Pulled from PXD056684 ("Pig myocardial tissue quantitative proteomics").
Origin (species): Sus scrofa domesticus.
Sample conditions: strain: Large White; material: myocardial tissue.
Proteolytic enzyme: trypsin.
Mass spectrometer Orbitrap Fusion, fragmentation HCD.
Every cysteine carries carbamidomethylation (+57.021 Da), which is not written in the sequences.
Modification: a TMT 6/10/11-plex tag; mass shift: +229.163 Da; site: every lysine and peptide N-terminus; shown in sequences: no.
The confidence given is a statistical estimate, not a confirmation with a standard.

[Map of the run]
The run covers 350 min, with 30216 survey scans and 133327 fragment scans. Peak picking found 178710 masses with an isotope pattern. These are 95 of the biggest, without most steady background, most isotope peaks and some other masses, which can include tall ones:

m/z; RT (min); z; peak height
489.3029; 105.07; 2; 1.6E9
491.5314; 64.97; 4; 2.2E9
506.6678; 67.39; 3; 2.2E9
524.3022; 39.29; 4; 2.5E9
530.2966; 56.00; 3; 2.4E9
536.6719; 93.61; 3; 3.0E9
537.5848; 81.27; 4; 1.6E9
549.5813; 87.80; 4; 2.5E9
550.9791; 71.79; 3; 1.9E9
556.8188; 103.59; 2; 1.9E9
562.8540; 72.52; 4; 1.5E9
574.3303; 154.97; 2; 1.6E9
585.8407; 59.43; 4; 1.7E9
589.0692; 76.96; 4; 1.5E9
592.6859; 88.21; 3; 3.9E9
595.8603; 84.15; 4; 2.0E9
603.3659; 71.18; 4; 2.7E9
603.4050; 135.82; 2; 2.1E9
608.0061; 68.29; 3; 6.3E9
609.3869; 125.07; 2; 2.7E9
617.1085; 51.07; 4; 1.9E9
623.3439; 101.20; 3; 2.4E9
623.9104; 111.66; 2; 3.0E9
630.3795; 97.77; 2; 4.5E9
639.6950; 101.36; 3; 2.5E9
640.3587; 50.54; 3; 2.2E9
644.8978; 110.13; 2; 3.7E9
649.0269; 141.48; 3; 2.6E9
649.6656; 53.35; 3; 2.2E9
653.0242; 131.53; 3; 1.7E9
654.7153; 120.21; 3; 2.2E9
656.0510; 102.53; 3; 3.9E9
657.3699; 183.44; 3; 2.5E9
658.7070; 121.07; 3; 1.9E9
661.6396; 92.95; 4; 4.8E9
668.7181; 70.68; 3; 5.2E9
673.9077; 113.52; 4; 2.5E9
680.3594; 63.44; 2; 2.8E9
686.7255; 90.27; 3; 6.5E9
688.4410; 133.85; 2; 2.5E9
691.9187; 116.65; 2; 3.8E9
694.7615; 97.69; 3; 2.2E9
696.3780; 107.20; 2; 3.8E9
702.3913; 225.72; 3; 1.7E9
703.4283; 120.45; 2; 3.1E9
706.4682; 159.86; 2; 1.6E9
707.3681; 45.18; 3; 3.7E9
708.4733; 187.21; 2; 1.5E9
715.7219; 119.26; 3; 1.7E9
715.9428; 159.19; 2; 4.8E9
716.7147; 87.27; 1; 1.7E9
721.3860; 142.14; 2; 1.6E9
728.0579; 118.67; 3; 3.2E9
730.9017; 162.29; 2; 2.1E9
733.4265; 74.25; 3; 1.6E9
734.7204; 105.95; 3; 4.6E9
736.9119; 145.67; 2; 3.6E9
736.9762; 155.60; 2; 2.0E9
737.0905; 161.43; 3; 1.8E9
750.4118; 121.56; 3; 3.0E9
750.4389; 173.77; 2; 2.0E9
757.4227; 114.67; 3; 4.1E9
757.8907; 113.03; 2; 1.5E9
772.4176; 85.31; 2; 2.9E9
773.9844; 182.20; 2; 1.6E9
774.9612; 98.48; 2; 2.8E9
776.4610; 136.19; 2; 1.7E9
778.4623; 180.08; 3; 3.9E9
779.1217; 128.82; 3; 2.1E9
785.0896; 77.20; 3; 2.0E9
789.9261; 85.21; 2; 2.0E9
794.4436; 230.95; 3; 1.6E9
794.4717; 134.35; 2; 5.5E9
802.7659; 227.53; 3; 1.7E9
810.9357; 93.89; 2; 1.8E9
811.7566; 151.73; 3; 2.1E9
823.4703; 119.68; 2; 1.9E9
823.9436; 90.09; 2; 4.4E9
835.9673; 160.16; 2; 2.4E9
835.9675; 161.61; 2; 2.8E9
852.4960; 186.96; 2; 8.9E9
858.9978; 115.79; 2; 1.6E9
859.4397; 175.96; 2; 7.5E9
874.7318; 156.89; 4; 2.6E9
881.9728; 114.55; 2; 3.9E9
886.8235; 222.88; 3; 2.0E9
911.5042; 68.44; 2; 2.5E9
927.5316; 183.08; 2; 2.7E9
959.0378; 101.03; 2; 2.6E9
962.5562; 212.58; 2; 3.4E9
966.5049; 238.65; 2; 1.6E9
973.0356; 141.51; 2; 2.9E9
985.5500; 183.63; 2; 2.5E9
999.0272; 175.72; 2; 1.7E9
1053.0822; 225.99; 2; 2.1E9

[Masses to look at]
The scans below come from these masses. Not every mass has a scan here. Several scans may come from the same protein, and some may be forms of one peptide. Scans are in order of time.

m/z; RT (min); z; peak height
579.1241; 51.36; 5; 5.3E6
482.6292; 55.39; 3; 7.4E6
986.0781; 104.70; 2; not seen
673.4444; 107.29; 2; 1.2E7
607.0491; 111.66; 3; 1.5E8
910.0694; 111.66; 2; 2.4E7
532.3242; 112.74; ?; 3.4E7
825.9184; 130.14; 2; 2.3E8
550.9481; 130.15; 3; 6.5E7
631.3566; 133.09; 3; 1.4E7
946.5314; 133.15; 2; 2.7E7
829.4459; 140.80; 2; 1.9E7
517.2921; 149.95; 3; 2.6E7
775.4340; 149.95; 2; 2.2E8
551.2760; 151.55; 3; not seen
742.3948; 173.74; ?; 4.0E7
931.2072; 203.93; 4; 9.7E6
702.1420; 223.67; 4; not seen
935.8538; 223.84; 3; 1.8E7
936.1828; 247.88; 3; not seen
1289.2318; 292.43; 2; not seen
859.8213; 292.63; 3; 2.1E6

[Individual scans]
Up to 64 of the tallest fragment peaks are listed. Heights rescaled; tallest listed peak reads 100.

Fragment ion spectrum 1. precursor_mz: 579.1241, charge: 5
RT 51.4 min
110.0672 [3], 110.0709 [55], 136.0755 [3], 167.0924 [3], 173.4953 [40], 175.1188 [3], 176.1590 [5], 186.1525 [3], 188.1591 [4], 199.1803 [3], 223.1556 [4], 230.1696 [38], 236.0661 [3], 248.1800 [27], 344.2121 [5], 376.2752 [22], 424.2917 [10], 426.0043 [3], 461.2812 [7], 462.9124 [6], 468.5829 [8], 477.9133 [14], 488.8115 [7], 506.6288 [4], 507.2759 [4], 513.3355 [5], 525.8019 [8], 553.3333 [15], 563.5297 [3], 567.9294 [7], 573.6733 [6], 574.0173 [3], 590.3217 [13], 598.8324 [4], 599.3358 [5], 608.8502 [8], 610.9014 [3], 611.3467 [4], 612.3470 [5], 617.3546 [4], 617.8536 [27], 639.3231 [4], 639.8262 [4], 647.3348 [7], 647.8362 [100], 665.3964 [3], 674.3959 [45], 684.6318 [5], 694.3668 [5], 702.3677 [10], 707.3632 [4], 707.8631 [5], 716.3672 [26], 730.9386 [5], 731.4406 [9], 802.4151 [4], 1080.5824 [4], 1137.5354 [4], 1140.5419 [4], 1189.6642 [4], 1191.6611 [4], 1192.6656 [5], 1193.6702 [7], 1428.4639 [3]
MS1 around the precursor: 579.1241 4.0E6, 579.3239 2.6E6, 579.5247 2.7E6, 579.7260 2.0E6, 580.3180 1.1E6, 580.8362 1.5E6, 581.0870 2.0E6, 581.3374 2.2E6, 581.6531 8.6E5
Sequence: NYGKEEDHILEEENKK
Confidence: 99%
Alternative assignments: none
Peak identities:
- y1, 376.2752
- y3++, 424.2917
- y4++, 488.8115
- y5++, 553.3333
- y6++, 617.8536
- y7++, 674.3959
- y8++, 730.9386
- b1, 344.2121
- b2, 507.2759
- b4++, 461.2812
- b5++, 525.8019
- b6++, 590.3217
- b7++, 647.8362
- b8++, 716.3672
- b8+++, 477.9133
- y6-H2O++, 608.8502
- y7-H2O++, 665.3964
- b8-H2O++, 707.3632
- immonium H, 110.0709
- immonium Y, 136.0755
- intact tag, 230.1696
- b8-H2O++ M+1, 707.8631
- y8++ M+1, 731.4406

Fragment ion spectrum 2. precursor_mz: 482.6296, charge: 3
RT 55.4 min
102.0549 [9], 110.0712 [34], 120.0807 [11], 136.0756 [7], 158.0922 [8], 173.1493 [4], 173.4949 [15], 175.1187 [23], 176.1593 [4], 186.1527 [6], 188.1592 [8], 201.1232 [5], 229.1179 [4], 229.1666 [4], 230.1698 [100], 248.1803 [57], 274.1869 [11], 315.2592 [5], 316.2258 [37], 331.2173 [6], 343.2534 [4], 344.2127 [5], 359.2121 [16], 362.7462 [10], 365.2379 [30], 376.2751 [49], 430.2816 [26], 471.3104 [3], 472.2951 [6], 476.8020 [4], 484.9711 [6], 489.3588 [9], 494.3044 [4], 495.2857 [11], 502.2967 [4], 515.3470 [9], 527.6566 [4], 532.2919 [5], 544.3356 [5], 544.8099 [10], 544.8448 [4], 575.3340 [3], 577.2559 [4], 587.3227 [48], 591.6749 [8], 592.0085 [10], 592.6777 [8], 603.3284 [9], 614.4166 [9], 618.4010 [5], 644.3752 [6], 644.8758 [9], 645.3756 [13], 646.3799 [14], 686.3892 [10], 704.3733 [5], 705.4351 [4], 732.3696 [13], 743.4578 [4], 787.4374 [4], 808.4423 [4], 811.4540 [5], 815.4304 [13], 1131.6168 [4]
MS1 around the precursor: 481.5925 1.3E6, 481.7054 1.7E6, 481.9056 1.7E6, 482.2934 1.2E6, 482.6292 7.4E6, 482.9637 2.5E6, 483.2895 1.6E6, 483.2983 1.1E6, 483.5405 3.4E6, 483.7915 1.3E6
Sequence: EIDVEVRK
Confidence: 85%
Alternative assignments: none
Peak identities:
- y1, 376.2751
- y3++, 316.2258
- y5++, 430.2816
- y7++, 544.3356
- b1, 359.2121
- b2, 472.2951
- b3, 587.3227
- b4, 686.3892
- b5, 815.4304
- y2-NH3, 515.3470
- y3-NH3, 614.4166
- y4-NH3, 743.4578
- a1, 331.2173
- a5, 787.4374
- immonium E, 102.0549
- intact tag, 230.1698

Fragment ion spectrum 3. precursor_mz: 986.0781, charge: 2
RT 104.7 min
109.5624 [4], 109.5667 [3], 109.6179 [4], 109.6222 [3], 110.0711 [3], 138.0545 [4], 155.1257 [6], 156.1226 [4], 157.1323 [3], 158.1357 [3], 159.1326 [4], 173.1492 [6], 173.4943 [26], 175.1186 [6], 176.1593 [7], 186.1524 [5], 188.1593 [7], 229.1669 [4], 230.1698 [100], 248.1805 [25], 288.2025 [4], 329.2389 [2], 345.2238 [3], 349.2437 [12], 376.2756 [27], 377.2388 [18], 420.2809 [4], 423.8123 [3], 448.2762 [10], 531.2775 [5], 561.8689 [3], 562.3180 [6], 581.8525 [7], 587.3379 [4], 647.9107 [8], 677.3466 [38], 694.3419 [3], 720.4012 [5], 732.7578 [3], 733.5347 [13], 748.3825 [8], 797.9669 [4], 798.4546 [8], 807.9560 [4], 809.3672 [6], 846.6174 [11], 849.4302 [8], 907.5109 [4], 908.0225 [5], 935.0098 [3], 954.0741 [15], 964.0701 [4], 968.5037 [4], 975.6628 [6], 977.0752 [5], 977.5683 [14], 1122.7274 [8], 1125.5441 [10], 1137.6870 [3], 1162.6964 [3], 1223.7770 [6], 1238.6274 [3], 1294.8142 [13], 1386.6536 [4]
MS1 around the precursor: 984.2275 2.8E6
Sequence: FANDATFEIKK
Confidence: 99%
Alternative assignments: none
Peak identities:
- y1, 376.2756
- y2, 733.5347
- y3, 846.6174
- y4, 975.6628
- y5, 1122.7274
- y5++, 561.8689
- y6, 1223.7770
- y7, 1294.8142
- y7++, 647.9107
- y10++, 797.9669
- b1, 377.2388
- b2, 448.2762
- b3, 562.3180
- b4, 677.3466
- b5, 748.3825
- b6, 849.4302
- b8, 1125.5441
- b9, 1238.6274
- a1, 349.2437
- a2, 420.2809
- prec-H2O++, 977.0752
- prec-NH3++, 977.5683
- intact tag, 230.1698

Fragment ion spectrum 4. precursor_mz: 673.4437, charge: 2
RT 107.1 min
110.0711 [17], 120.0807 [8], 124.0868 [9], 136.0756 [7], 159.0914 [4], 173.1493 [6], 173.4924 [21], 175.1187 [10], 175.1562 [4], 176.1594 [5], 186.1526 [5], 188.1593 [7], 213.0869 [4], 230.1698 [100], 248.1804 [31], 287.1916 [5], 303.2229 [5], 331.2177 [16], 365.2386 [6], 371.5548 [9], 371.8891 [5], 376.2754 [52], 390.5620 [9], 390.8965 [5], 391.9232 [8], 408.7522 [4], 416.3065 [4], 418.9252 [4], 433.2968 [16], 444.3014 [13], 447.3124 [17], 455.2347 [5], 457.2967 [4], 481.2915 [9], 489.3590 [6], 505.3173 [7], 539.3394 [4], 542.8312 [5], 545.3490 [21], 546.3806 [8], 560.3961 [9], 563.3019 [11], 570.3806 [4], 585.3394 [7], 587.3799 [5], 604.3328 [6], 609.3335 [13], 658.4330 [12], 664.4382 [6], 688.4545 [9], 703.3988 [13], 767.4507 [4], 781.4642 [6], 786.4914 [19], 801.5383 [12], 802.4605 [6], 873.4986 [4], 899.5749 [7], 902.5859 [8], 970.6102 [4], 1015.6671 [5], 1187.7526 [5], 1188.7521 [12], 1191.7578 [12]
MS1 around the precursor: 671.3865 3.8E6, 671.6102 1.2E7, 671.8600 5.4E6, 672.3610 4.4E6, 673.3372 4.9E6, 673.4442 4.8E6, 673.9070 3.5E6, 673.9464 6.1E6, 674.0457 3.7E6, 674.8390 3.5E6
Sequence: TLITQLAK
Confidence: 60%
Alternative assignments: TLTIQLAK (prob. 35%)
Peak identities (top candidate):
- y1, 376.2754
- y2, 447.3124
- y3, 560.3961
- y4, 688.4545
- y6, 902.5859
- y7, 1015.6671
- b1, 331.2177
- b2, 444.3014
- b4, 658.4330
- b5, 786.4914
- b6, 899.5749
- b7, 970.6102
- a1, 303.2229
- a2, 416.3065
- prec-H2O++, 664.4382
- intact tag, 230.1698

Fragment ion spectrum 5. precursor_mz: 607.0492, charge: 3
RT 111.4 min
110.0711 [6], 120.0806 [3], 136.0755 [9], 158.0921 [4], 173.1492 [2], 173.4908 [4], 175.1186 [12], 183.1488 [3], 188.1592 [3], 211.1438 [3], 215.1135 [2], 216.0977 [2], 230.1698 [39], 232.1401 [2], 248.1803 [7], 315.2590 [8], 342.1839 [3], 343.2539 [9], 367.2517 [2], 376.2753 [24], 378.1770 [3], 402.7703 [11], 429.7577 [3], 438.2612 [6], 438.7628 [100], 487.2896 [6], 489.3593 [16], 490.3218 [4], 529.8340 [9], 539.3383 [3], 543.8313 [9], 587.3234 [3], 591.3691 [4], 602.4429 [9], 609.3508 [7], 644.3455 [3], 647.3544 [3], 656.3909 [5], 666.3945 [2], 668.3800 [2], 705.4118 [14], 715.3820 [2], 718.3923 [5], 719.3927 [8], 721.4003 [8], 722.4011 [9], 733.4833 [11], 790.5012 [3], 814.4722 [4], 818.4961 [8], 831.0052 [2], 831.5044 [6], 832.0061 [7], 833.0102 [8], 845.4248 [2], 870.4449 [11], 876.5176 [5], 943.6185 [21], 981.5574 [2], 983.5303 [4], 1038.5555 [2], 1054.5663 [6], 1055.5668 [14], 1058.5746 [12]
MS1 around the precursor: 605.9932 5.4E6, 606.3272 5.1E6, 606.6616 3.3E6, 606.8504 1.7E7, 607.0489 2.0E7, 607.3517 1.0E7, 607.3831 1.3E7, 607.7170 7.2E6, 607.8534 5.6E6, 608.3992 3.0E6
Sequence: SKSDPIMLLK
Confidence: 99%
Alternative assignments: none
Peak identities:
- y1, 376.2753
- y2, 489.3593
- y3, 602.4429
- y4, 733.4833
- y6, 943.6185
- b4, 876.5176
- b4++, 438.7628
- b5++, 487.2896
- b6++, 543.8313
- b7++, 609.3508
- b4-H2O++, 429.7577
- internal PI-CO, 183.1488
- internal PI, 211.1438
- internal PIM, 342.1839
- intact tag, 230.1698
Likely interfering peptide: IFTNLYGR/2 at m/z 606.85, with y1 175.1186, y2 232.1401, b2 490.3218, b3 591.3691, b4 705.4118, b5 818.4961, y7 870.4449, b6 981.5574

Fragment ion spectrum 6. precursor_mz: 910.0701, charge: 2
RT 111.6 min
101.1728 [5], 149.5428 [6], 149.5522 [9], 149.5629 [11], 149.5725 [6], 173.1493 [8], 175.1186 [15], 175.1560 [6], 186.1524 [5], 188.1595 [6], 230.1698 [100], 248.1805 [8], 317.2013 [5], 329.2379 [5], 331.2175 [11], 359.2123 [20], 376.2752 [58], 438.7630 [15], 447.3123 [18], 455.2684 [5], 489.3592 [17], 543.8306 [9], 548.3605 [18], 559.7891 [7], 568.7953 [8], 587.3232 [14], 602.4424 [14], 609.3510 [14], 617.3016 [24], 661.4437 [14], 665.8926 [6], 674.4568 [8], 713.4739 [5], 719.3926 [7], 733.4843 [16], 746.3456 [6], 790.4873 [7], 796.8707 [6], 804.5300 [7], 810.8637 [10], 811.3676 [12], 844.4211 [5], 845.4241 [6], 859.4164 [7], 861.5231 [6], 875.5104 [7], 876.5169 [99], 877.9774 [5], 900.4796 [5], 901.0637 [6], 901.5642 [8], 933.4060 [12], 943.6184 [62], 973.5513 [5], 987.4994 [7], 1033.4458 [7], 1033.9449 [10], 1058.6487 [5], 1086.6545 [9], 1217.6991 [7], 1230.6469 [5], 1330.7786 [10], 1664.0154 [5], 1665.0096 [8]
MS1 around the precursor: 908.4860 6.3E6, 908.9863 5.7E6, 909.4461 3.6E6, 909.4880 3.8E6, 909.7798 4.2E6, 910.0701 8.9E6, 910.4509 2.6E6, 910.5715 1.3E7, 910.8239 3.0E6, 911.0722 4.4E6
The same neutral mass as scan 5, in a different charge state and at about the same time. Recurring here: that scan's b4, b6++, b7++, y1, y2, y3, y4 and y6.
Sequence: SKSDPIMLLK
Confidence: 99%
Alternative assignments: none
Peak identities:
- y1, 376.2752
- y2, 489.3592
- y3, 602.4424
- y4, 733.4843
- y6, 943.6184
- y7, 1058.6487
- b1, 317.2013
- b2, 674.4568
- b4, 876.5169
- b6, 1086.6545
- b6++, 543.8306
- b7, 1217.6991
- b7++, 609.3510
- b8, 1330.7786
- b8++, 665.8926
- prec-H2O++, 901.0637
- prec-NH3++, 901.5642
- internal PIML, 455.2684
- intact tag, 230.1698
Likely interfering peptide: EMTERLEDEEEMNAELTAK/3 at m/z 909.45, with y2 447.3123, y3 548.3605, y4 661.4437, y5 790.4873, y6 861.5231

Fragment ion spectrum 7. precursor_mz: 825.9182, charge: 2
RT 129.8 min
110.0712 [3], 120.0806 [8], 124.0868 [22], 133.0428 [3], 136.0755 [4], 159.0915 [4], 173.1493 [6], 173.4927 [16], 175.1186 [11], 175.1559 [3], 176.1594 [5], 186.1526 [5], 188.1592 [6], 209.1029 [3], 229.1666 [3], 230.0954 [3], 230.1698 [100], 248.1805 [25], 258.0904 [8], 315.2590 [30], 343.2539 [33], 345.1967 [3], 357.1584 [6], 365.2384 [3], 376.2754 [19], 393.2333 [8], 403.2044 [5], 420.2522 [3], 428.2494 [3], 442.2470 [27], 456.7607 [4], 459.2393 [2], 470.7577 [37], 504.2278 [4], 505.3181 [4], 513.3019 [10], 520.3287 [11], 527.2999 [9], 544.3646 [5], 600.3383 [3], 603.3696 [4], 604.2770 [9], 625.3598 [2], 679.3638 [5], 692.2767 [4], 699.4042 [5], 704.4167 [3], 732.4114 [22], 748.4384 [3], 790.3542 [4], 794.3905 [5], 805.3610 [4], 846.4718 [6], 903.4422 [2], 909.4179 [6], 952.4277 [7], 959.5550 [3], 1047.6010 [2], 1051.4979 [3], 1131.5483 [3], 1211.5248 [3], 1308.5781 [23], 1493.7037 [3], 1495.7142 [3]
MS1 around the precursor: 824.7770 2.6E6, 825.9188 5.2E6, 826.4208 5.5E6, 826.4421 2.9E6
Sequence: LPCVFICENNR
Confidence: 99%
Alternative assignments: none
Peak identities:
- y1, 175.1186
- y3, 403.2044
- y5, 692.2767
- y6, 805.3610
- y7, 952.4277
- y8, 1051.4979
- y9, 1211.5248
- y10, 1308.5781
- b1, 343.2539
- b3, 600.3383
- b4, 699.4042
- b5, 846.4718
- b6, 959.5550
- a1, 315.2590
- internal PCV, 357.1584
- internal PCVF, 504.2278
- immonium F, 120.0806
- immonium C(cam), 133.0428
- intact tag, 230.1698

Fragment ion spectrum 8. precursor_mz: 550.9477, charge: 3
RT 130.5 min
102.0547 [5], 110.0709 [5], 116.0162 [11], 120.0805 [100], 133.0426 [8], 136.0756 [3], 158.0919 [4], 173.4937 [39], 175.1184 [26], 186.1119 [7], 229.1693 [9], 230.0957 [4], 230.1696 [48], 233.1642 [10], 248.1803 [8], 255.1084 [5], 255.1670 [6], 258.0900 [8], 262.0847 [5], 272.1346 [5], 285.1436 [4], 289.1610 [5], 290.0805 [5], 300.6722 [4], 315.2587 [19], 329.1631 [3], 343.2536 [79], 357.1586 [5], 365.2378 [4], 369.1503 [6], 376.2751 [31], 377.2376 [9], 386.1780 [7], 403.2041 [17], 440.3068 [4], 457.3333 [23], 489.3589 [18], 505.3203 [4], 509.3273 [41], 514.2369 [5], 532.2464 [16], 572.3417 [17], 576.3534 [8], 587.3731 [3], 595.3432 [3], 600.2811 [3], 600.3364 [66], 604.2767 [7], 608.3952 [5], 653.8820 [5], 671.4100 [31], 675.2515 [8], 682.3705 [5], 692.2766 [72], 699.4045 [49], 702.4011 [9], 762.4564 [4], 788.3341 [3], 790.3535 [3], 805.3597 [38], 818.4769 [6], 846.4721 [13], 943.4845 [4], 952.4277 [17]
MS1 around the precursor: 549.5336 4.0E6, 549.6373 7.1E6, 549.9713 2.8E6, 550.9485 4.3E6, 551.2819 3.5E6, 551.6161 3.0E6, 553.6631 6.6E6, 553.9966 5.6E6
Same neutral mass as scan 7, in a different charge state. The peaks in common include scan 7's b3, b4, b5, y1, y3, y5, y6 and y7.
Sequence: LPCVFICENNR
Confidence: 99%
Alternative assignments: none
Peak identities:
- y1, 175.1184
- y2, 289.1610
- y3, 403.2041
- y4, 532.2464
- y5, 692.2766
- y6, 805.3597
- y7, 952.4277
- b1, 343.2536
- b2, 440.3068
- b3, 600.3364
- b4, 699.4045
- b5, 846.4721
- y1-NH3, 158.0919
- y2-NH3, 272.1346
- y3-NH3, 386.1780
- y4-H2O, 514.2369
- y5-NH3, 675.2515
- y6-NH3, 788.3341
- a1, 315.2587
- a3, 572.3417
- a4, 671.4100
- a5, 818.4769
- internal PC-CO, 230.0957
- internal PC, 258.0900
- internal CE-CO, 262.0847
- internal CE, 290.0805
- internal PCV, 357.1586
- immonium E, 102.0547
- immonium F, 120.0805
- immonium C(cam), 133.0426
- intact tag, 230.1696

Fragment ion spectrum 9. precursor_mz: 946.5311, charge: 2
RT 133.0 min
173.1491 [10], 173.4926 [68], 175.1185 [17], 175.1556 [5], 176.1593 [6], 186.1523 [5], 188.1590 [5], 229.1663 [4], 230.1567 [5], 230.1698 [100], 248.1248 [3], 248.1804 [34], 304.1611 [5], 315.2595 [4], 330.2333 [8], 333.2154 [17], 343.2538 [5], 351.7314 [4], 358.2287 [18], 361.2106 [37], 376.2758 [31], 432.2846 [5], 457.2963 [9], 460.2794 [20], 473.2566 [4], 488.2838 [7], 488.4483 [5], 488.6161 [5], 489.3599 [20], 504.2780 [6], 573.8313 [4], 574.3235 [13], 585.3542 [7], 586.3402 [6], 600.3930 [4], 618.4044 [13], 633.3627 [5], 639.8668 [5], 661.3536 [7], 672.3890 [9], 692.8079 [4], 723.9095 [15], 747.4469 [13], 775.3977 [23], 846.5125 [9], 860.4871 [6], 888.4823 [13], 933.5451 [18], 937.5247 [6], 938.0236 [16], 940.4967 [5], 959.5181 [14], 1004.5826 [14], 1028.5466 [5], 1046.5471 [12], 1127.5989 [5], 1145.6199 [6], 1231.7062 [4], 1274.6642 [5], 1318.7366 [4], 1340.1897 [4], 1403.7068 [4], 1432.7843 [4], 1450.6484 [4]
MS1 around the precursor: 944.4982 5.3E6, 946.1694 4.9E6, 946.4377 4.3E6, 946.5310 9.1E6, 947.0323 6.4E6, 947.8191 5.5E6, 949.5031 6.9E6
Sequence: MVNSNLASVEELK
Confidence: 99%
Alternative assignments: none
Peak identities:
- y1, 376.2758
- y2, 489.3599
- y3, 618.4044
- y4, 747.4469
- y5, 846.5125
- y6, 933.5451
- y7, 1004.5826
- y9, 1231.7062
- y10, 1318.7366
- y11, 1432.7843
- b1, 361.2106
- b2, 460.2794
- b3, 574.3235
- b4, 661.3536
- b5, 775.3977
- b6, 888.4823
- b7, 959.5181
- b8, 1046.5471
- b9, 1145.6199
- b10, 1274.6642
- b11, 1403.7068
- y3-H2O, 600.3930
- b8-H2O, 1028.5466
- b9-H2O, 1127.5989
- a1, 333.2154
- a2, 432.2846
- a4, 633.3627
- a6, 860.4871
- prec-H2O++, 937.5247
- prec-NH3++, 938.0236
- intact tag, 230.1698

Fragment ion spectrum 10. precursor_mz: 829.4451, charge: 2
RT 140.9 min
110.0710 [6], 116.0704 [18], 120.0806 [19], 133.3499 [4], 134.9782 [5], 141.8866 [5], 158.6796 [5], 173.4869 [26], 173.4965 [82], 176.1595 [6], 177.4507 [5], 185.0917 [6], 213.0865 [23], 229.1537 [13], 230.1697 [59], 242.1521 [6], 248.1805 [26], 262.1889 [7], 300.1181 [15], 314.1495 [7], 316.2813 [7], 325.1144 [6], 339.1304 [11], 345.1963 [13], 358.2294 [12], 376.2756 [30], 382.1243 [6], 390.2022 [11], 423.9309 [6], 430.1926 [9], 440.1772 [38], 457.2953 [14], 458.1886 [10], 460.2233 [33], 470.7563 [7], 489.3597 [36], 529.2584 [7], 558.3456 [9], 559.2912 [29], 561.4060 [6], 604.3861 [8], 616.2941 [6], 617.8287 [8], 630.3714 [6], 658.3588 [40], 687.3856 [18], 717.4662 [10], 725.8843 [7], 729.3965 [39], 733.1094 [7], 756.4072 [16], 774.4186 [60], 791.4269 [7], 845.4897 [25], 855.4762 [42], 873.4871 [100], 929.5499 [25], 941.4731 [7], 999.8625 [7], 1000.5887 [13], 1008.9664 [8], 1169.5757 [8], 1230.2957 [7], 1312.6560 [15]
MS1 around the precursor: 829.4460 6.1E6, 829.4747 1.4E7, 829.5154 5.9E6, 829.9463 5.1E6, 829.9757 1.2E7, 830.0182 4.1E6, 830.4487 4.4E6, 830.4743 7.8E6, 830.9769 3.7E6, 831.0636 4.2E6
Sequence: QVTESVPDSGTVLP
Confidence: 99%
Alternative assignments: none
Peak identities:
- y1, 116.0704
- y2, 229.1537
- b1, 358.2294
- b2, 457.2953
- b3, 558.3456
- b4, 687.3856
- b5, 774.4186
- b6, 873.4871
- b5-H2O, 756.4072
- b6-H2O, 855.4762
- b11-H2O, 1312.6560
- a6, 845.4897
- internal PDS, 300.1181
- internal PDSGT, 458.1886
- intact tag, 230.1697
Likely interfering peptide: DDVVAPDLDLK/2 at m/z 829.47, with y1 376.2756, b2 460.2233, y2 489.3597, b3 559.2912, y3 604.3861, b4 658.3588, y4 717.4662, b5 729.3965, y6 929.5499, b7 941.4731, y7 1000.5887

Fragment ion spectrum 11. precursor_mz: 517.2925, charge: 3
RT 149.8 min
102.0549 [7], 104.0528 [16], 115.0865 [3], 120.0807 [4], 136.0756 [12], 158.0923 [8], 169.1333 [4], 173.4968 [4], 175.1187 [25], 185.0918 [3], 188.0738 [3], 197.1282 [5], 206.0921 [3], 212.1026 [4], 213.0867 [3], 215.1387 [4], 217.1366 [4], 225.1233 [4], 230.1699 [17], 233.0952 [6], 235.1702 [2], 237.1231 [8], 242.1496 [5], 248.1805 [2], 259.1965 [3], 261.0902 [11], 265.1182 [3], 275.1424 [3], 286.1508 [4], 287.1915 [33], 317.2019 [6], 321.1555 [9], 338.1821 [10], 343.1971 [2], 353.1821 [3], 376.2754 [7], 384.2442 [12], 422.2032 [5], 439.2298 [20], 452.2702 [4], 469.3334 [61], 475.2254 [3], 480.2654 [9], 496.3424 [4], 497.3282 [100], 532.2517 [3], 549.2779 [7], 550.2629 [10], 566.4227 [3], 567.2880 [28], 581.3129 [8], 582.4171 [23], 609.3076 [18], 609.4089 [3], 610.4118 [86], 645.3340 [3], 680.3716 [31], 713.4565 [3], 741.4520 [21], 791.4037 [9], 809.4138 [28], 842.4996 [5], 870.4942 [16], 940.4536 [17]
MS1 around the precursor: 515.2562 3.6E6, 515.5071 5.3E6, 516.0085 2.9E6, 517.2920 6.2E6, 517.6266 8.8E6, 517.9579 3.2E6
Sequence: GPILMELQTYR
Confidence: 99%
Alternative assignments: none
Peak identities:
- y1, 175.1187
- y2, 338.1821
- y3, 439.2298
- y4, 567.2880
- y5, 680.3716
- y6, 809.4138
- y7, 940.4536
- b1, 287.1915
- b2, 384.2442
- b3, 497.3282
- b4, 610.4118
- b5, 741.4520
- b6, 870.4942
- y1-NH3, 158.0923
- y2-NH3, 321.1555
- y3-NH3, 422.2032
- y4-H2O, 549.2779
- y4-NH3, 550.2629
- y4-H2O++, 275.1424
- y6-H2O, 791.4037
- a1, 259.1965
- a3, 469.3334
- a4, 582.4171
- a5, 713.4565
- a6, 842.4996
- internal ME-CO, 233.0952
- internal TY-CO, 237.1231
- internal LQ, 242.1496
- internal ME, 261.0902
- internal TY, 265.1182
- internal LQT, 343.1971
- immonium E, 102.0549
- immonium M, 104.0528
- immonium Y, 136.0756
- intact tag, 230.1699

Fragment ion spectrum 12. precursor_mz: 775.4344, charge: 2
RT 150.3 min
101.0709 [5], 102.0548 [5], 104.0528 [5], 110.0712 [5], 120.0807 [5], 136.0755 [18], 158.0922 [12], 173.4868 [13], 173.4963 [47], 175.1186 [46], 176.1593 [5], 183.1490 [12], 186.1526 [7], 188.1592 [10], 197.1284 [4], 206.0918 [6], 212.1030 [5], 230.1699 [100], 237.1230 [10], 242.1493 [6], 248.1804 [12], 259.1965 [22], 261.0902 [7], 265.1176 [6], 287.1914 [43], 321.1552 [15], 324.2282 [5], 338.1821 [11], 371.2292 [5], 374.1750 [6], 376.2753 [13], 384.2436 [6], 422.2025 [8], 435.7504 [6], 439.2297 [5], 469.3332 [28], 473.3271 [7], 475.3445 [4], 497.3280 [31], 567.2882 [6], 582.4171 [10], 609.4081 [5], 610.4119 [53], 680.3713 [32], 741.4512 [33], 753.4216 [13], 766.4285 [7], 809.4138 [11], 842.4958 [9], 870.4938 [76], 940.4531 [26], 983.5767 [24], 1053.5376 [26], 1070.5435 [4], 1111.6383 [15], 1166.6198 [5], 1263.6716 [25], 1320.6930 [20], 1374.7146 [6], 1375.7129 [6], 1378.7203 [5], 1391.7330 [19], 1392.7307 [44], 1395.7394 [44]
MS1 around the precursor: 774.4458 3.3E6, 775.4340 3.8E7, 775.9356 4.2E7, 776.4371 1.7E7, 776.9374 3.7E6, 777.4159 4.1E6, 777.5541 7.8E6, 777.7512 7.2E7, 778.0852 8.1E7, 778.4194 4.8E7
The same neutral mass as scan 11, at another charge. Shared peaks include scan 11's b6, y1, y2, y3, y4, y5, y6 and y7.
Sequence: GPILMELQTYR
Confidence: 99%
Alternative assignments: none
Peak identities:
- y1, 175.1186
- y2, 338.1821
- y3, 439.2297
- y4, 567.2882
- y5, 680.3713
- y6, 809.4138
- y7, 940.4531
- y8, 1053.5376
- y9, 1166.6198
- y10, 1263.6716
- b1, 287.1914
- b2, 384.2436
- b3, 497.3280
- b4, 610.4119
- b5, 741.4512
- b6, 870.4938
- b7, 983.5767
- b8, 1111.6383
- y1-NH3, 158.0922
- y2-NH3, 321.1552
- y3-NH3, 422.2025
- a1, 259.1965
- a3, 469.3332
- a4, 582.4171
- a6, 842.4958
- prec-H2O++, 766.4285
- internal TY-CO, 237.1230
- internal LQ, 242.1493
- internal ME, 261.0902
- internal TY, 265.1176
- internal PIL, 324.2282
- internal LME, 374.1750
- immonium Q, 101.0709
- immonium E, 102.0548
- immonium M, 104.0528
- immonium Y, 136.0755
- intact tag, 230.1699

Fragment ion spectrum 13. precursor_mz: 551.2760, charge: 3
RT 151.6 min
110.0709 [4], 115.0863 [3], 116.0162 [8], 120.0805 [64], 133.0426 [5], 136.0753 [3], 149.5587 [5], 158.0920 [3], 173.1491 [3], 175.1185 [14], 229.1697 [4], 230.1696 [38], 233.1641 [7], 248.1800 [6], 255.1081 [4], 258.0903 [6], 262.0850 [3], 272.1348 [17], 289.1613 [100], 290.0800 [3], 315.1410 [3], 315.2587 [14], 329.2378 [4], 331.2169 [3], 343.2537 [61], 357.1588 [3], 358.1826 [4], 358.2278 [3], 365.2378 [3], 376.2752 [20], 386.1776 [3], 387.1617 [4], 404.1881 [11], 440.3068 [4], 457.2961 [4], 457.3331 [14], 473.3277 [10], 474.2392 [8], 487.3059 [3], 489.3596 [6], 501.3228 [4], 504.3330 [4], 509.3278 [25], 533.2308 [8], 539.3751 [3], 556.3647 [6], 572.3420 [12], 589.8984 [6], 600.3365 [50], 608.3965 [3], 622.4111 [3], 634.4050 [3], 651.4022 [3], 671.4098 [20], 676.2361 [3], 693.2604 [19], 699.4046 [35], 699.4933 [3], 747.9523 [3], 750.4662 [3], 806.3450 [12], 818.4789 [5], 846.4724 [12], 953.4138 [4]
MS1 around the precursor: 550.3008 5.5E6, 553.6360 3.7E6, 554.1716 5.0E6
Relative to scan 7, this peptide measures about 0.98 Da heavier. Shared peaks include scan 7's b1, b3, b4, b5 and y1. Shifted by that mass: scan 7's y3 to 404.1881, y5 to 693.2604, y6 to 806.3450, y7 to 953.4138.
Sequence: LPCVFICEN(deam)NR
Confidence: 99%
Alternative assignments: none
Peak identities:
- y1, 175.1185
- y2, 289.1613
- y3, 404.1881
- y4, 533.2308
- y5, 693.2604
- y6, 806.3450
- y7, 953.4138
- b1, 343.2537
- b2, 440.3068
- b3, 600.3365
- b4, 699.4046
- b5, 846.4724
- y1-NH3, 158.0920
- y2-NH3, 272.1348
- y3-H2O, 386.1776
- y3-NH3, 387.1617
- y5-NH3, 676.2361
- a1, 315.2587
- a3, 572.3420
- a4, 671.4098
- a5, 818.4789
- internal PC, 258.0903
- internal CE-CO, 262.0850
- internal CE, 290.0800
- internal PCV, 357.1588
- immonium F, 120.0805
- immonium C(cam), 133.0426
- intact tag, 230.1696

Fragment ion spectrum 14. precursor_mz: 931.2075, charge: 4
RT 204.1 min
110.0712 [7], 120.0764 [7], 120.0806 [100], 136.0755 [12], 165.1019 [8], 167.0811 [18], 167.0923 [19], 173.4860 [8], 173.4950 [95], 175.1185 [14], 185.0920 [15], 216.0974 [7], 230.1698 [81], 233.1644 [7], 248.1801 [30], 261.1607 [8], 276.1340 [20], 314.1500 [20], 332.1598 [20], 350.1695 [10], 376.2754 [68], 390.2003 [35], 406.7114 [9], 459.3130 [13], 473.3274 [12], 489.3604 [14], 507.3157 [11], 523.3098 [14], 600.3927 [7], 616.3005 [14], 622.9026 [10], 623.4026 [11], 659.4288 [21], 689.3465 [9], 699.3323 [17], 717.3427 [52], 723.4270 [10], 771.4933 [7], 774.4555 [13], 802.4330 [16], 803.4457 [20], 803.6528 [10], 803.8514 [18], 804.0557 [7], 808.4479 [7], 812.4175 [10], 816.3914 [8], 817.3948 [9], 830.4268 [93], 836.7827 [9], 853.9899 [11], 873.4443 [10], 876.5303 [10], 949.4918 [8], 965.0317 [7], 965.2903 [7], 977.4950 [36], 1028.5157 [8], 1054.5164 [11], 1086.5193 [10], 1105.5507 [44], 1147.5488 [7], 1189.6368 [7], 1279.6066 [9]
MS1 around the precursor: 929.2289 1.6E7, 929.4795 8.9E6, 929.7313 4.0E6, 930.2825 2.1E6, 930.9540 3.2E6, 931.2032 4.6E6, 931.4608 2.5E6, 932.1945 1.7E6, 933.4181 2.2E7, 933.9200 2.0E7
Sequence: no reliable match

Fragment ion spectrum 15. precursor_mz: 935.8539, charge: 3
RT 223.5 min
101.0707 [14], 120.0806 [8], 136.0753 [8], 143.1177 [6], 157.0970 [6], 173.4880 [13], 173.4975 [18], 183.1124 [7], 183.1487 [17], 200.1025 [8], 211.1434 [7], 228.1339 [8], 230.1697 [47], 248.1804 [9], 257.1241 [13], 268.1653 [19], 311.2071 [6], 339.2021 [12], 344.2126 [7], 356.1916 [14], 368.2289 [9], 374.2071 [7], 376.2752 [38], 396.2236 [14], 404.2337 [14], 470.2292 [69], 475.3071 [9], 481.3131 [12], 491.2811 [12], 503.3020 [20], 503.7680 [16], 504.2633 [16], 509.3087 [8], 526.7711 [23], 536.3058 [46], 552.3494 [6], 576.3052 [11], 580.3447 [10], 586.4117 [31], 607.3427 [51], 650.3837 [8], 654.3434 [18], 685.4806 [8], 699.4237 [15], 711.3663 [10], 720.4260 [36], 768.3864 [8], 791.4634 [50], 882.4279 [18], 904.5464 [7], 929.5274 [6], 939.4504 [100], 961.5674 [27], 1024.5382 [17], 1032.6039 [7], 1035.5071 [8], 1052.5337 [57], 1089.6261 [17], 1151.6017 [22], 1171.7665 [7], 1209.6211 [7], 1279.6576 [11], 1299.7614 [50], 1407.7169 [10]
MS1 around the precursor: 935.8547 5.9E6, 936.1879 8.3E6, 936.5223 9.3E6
Sequence: NFYGGNGIVGAQVPLGAGIALACK
Confidence: 99%
Alternative assignments: none
Peak identities:
- y1, 376.2752
- y2, 536.3058
- y3, 607.3427
- y4, 720.4260
- y5, 791.4634
- y6, 904.5464
- y7, 961.5674
- y8, 1032.6039
- y9, 1089.6261
- y11, 1299.7614
- y11++, 650.3837
- b1, 344.2126
- b2, 491.2811
- b3, 654.3434
- b4, 711.3663
- b5, 768.3864
- b6, 882.4279
- b7, 939.4504
- b8, 1052.5337
- b9, 1151.6017
- b11, 1279.6576
- b12, 1407.7169
- b8-NH3, 1035.5071
- a8, 1024.5382
- internal VG, 157.0970
- internal PL-CO, 183.1487
- internal AQ, 200.1025
- internal PL, 211.1434
- internal QV, 228.1339
- internal GAQ, 257.1241
- internal PLG, 268.1653
- internal PLGA, 339.2021
- internal VGAQ, 356.1916
- internal AQVP, 396.2236
- internal PLGAGI, 509.3087
- immonium Q, 101.0707
- immonium F, 120.0806
- immonium Y, 136.0753
- intact tag, 230.1697
Likely interfering peptide: SSVPVPYIIVPLK/2 at m/z 935.60, with b2 404.2337, b3 503.3020, y3 586.4117, y4 685.4806, b5 699.4237, y8 1171.7665

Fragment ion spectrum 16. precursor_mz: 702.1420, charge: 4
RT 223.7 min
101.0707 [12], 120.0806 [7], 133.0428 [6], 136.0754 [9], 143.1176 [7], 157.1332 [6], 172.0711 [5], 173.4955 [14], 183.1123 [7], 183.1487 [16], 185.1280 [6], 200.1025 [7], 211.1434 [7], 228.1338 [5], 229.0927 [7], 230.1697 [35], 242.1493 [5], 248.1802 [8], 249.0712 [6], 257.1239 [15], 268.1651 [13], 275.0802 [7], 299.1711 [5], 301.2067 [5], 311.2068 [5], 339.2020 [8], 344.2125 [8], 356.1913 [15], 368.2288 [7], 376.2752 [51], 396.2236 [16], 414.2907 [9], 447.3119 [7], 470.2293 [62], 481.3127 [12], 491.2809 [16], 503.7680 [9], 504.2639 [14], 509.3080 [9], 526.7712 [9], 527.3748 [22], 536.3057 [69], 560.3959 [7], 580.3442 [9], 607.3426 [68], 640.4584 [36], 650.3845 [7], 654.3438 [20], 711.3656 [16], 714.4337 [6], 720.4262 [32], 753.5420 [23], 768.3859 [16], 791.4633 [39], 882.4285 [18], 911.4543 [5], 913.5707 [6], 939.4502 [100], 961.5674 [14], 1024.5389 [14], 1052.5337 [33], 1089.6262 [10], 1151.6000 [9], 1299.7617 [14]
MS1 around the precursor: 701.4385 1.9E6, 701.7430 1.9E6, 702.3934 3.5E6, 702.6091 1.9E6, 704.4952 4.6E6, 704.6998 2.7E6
Same neutral mass as scan 15, at another charge and at about the same time. The peaks in common include scan 15's y2, y3, y4, y5, y7, y9, y11 and y11++.
Sequence: NFYGGNGIVGAQVPLGAGIALACK
Confidence: 99%
Alternative assignments: none
Peak identities:
- y1, 376.2752
- y2, 536.3057
- y3, 607.3426
- y4, 720.4262
- y5, 791.4633
- y7, 961.5674
- y9, 1089.6262
- y11, 1299.7617
- y11++, 650.3845
- b1, 344.2125
- b2, 491.2809
- b3, 654.3438
- b4, 711.3656
- b5, 768.3859
- b6, 882.4285
- b7, 939.4502
- b8, 1052.5337
- b9, 1151.6000
- a7, 911.4543
- a8, 1024.5389
- internal IA-CO, 157.1332
- internal GN, 172.0711
- internal PL-CO, 183.1487
- internal IA, 185.1280
- internal AQ, 200.1025
- internal PL, 211.1434
- internal QV, 228.1338
- internal GGN, 229.0927
- internal LGA, 242.1493
- internal GAQ, 257.1239
- internal PLG, 268.1651
- internal AQV, 299.1711
- internal PLGA, 339.2020
- internal VGAQ, 356.1913
- internal AQVP, 396.2236
- internal PLGAGI, 509.3080
- immonium Q, 101.0707
- immonium F, 120.0806
- immonium C(cam), 133.0428
- immonium Y, 136.0754
- intact tag, 230.1697

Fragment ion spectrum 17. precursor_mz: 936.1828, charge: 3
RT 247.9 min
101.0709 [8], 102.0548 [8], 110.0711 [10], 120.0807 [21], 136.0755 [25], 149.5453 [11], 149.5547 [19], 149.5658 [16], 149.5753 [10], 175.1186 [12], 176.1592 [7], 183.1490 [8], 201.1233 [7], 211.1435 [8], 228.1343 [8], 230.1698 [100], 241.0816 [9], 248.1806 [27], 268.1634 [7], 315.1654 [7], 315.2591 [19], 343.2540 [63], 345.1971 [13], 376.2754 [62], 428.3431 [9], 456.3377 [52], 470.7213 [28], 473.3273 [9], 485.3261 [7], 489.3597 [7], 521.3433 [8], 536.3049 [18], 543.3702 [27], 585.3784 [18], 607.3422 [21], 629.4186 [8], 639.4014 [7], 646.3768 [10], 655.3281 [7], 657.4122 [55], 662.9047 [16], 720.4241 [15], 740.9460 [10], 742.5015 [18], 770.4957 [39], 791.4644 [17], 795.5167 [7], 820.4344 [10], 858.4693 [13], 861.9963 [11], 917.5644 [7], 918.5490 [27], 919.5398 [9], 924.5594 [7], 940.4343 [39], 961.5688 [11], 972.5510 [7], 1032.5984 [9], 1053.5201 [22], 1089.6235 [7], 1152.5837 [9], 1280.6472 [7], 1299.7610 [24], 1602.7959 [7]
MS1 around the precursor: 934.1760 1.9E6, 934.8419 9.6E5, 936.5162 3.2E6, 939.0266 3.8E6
Relative to scan 15, this peptide measures about 0.99 Da heavier. Shared peaks include that scan's y2, y3, y4, y5, y7, y8, y9 and y11. Moved by the same mass: scan 15's b1 to 345.1971, b3 to 655.3281, b7 to 940.4343, b8 to 1053.5201, b9 to 1152.5837.
Sequence: N(deam)FYGGNGIVGAQVPLGAGIALACK
Confidence: 99%
Alternative assignments: none
Peak identities:
- y1, 376.2754
- y2, 536.3049
- y3, 607.3422
- y4, 720.4241
- y5, 791.4644
- y7, 961.5688
- y8, 1032.5984
- y9, 1089.6235
- y11, 1299.7610
- b1, 345.1971
- b3, 655.3281
- b7, 940.4343
- b8, 1053.5201
- b9, 1152.5837
- b11, 1280.6472
- internal VGA, 228.1343
- internal PLG, 268.1634
- immonium Q, 101.0709
- immonium F, 120.0807
- immonium Y, 136.0755
- intact tag, 230.1698

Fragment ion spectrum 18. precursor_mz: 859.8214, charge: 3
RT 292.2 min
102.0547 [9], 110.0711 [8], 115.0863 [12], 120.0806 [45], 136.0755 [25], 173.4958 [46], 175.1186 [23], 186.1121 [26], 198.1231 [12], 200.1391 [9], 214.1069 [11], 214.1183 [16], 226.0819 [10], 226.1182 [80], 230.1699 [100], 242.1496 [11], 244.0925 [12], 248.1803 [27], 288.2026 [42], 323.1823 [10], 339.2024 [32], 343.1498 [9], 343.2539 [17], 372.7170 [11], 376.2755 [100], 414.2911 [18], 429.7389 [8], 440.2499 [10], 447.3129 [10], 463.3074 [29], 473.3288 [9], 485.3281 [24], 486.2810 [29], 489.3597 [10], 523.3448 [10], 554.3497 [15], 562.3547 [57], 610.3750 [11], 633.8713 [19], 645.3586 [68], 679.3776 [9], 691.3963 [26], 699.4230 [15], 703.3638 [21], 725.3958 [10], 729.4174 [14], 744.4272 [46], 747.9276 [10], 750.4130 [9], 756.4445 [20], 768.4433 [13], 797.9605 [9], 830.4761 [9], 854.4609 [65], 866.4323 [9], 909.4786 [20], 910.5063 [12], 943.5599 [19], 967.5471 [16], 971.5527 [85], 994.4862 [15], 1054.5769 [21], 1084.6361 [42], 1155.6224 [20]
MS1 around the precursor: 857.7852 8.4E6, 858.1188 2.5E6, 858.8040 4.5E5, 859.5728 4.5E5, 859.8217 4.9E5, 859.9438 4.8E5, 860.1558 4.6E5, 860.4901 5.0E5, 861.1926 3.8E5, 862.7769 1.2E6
Sequence: LAACVNLIPQITSIYEWK
Confidence: 99%
Alternative assignments: none
Peak identities:
- y1, 376.2755
- y2, 562.3547
- y3, 691.3963
- y4, 854.4609
- y5, 967.5471
- y6, 1054.5769
- y7, 1155.6224
- b1, 343.2539
- b2, 414.2911
- b3, 485.3281
- b4, 645.3586
- b5, 744.4272
- b7, 971.5527
- b8, 1084.6361
- a7, 943.5599
- internal PQ-CO, 198.1231
- internal VN, 214.1183
- internal PQ, 226.1182
- internal QI, 242.1496
- internal IPQ, 339.2024
- internal PQIT, 440.2499
- immonium E, 102.0547
- immonium Y, 136.0755
- intact tag, 230.1699

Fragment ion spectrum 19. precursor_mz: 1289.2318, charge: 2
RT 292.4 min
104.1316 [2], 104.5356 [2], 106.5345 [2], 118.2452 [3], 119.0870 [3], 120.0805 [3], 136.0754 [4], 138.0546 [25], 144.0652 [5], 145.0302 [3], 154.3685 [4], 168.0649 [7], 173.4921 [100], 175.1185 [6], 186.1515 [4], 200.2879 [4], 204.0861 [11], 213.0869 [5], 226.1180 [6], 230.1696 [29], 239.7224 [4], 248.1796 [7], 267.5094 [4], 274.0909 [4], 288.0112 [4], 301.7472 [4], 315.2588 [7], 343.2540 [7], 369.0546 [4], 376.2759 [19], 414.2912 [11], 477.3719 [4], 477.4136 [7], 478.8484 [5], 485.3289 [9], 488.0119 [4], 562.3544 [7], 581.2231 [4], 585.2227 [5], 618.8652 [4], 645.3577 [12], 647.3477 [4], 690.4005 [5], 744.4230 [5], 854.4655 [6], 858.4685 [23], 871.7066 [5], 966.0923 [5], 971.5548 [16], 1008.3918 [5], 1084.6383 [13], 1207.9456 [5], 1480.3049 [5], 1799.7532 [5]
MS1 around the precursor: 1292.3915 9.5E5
Same neutral mass as scan 18, at another charge and at about the same time. The peaks in common include scan 18's b3, b4, b5, b7, b8, y1, y2 and y4.
Sequence: LAACVNLIPQITSIYEWK
Confidence: 99%
Alternative assignments: none
Peak identities:
- y1, 376.2759
- y2, 562.3544
- y4, 854.4655
- b1, 343.2540
- b2, 414.2912
- b3, 485.3289
- b4, 645.3577
- b5, 744.4230
- b6, 858.4685
- b7, 971.5548
- b8, 1084.6383
- a1, 315.2588
- immonium Y, 136.0754
- intact tag, 230.1696

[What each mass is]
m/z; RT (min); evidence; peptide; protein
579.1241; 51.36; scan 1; NYGKEEDHILEEENKK; BCAP29
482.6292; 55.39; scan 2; EIDVEVRK; PDHA1
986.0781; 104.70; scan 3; FANDATFEIKK; PDHA1
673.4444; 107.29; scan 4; TLITQLAK (uncertain); BCAP29, if the peptide is right
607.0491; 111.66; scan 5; SKSDPIMLLK; PDHA1
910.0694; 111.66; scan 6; SKSDPIMLLK; PDHA1
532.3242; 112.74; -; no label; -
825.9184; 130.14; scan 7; LPCVFICENNR; PDHA1
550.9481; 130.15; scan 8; LPCVFICENNR; PDHA1
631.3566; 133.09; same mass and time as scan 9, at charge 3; MVNSNLASVEELK; PDHA1
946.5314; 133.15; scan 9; MVNSNLASVEELK; PDHA1
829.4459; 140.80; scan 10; QVTESVPDSGTVLP; CUTA
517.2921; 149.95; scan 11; GPILMELQTYR; PDHA1
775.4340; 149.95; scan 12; GPILMELQTYR; PDHA1
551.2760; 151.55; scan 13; LPCVFICEN(deam)NR; PDHA1
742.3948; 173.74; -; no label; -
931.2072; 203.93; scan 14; no label; -
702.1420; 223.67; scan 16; NFYGGNGIVGAQVPLGAGIALACK; PDHA1
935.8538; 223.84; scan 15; NFYGGNGIVGAQVPLGAGIALACK; PDHA1
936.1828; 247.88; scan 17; N(deam)FYGGNGIVGAQVPLGAGIALACK; PDHA1
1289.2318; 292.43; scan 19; LAACVNLIPQITSIYEWK; CUTA
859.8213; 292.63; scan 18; LAACVNLIPQITSIYEWK; CUTA

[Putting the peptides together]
- Scans 2, 3, 5, 6, 7, 8, 9, 11, 12, 13, 15, 16 and 17: 7 peptides of Pyruvate dehydrogenase E1 component subunit alpha, somatic form, mitochondrial (PDHA1, P29804). These scans cover residues 29-39, 158-181, 215-225, 277-287, 311-320 and 323-343 of its 389 residues.
- Scans 10, 18 and 19: 2 peptides of Protein CutA (CUTA, A0A8D0JKC2). These scans cover residues 116-133 and 189-202 of its 202 residues.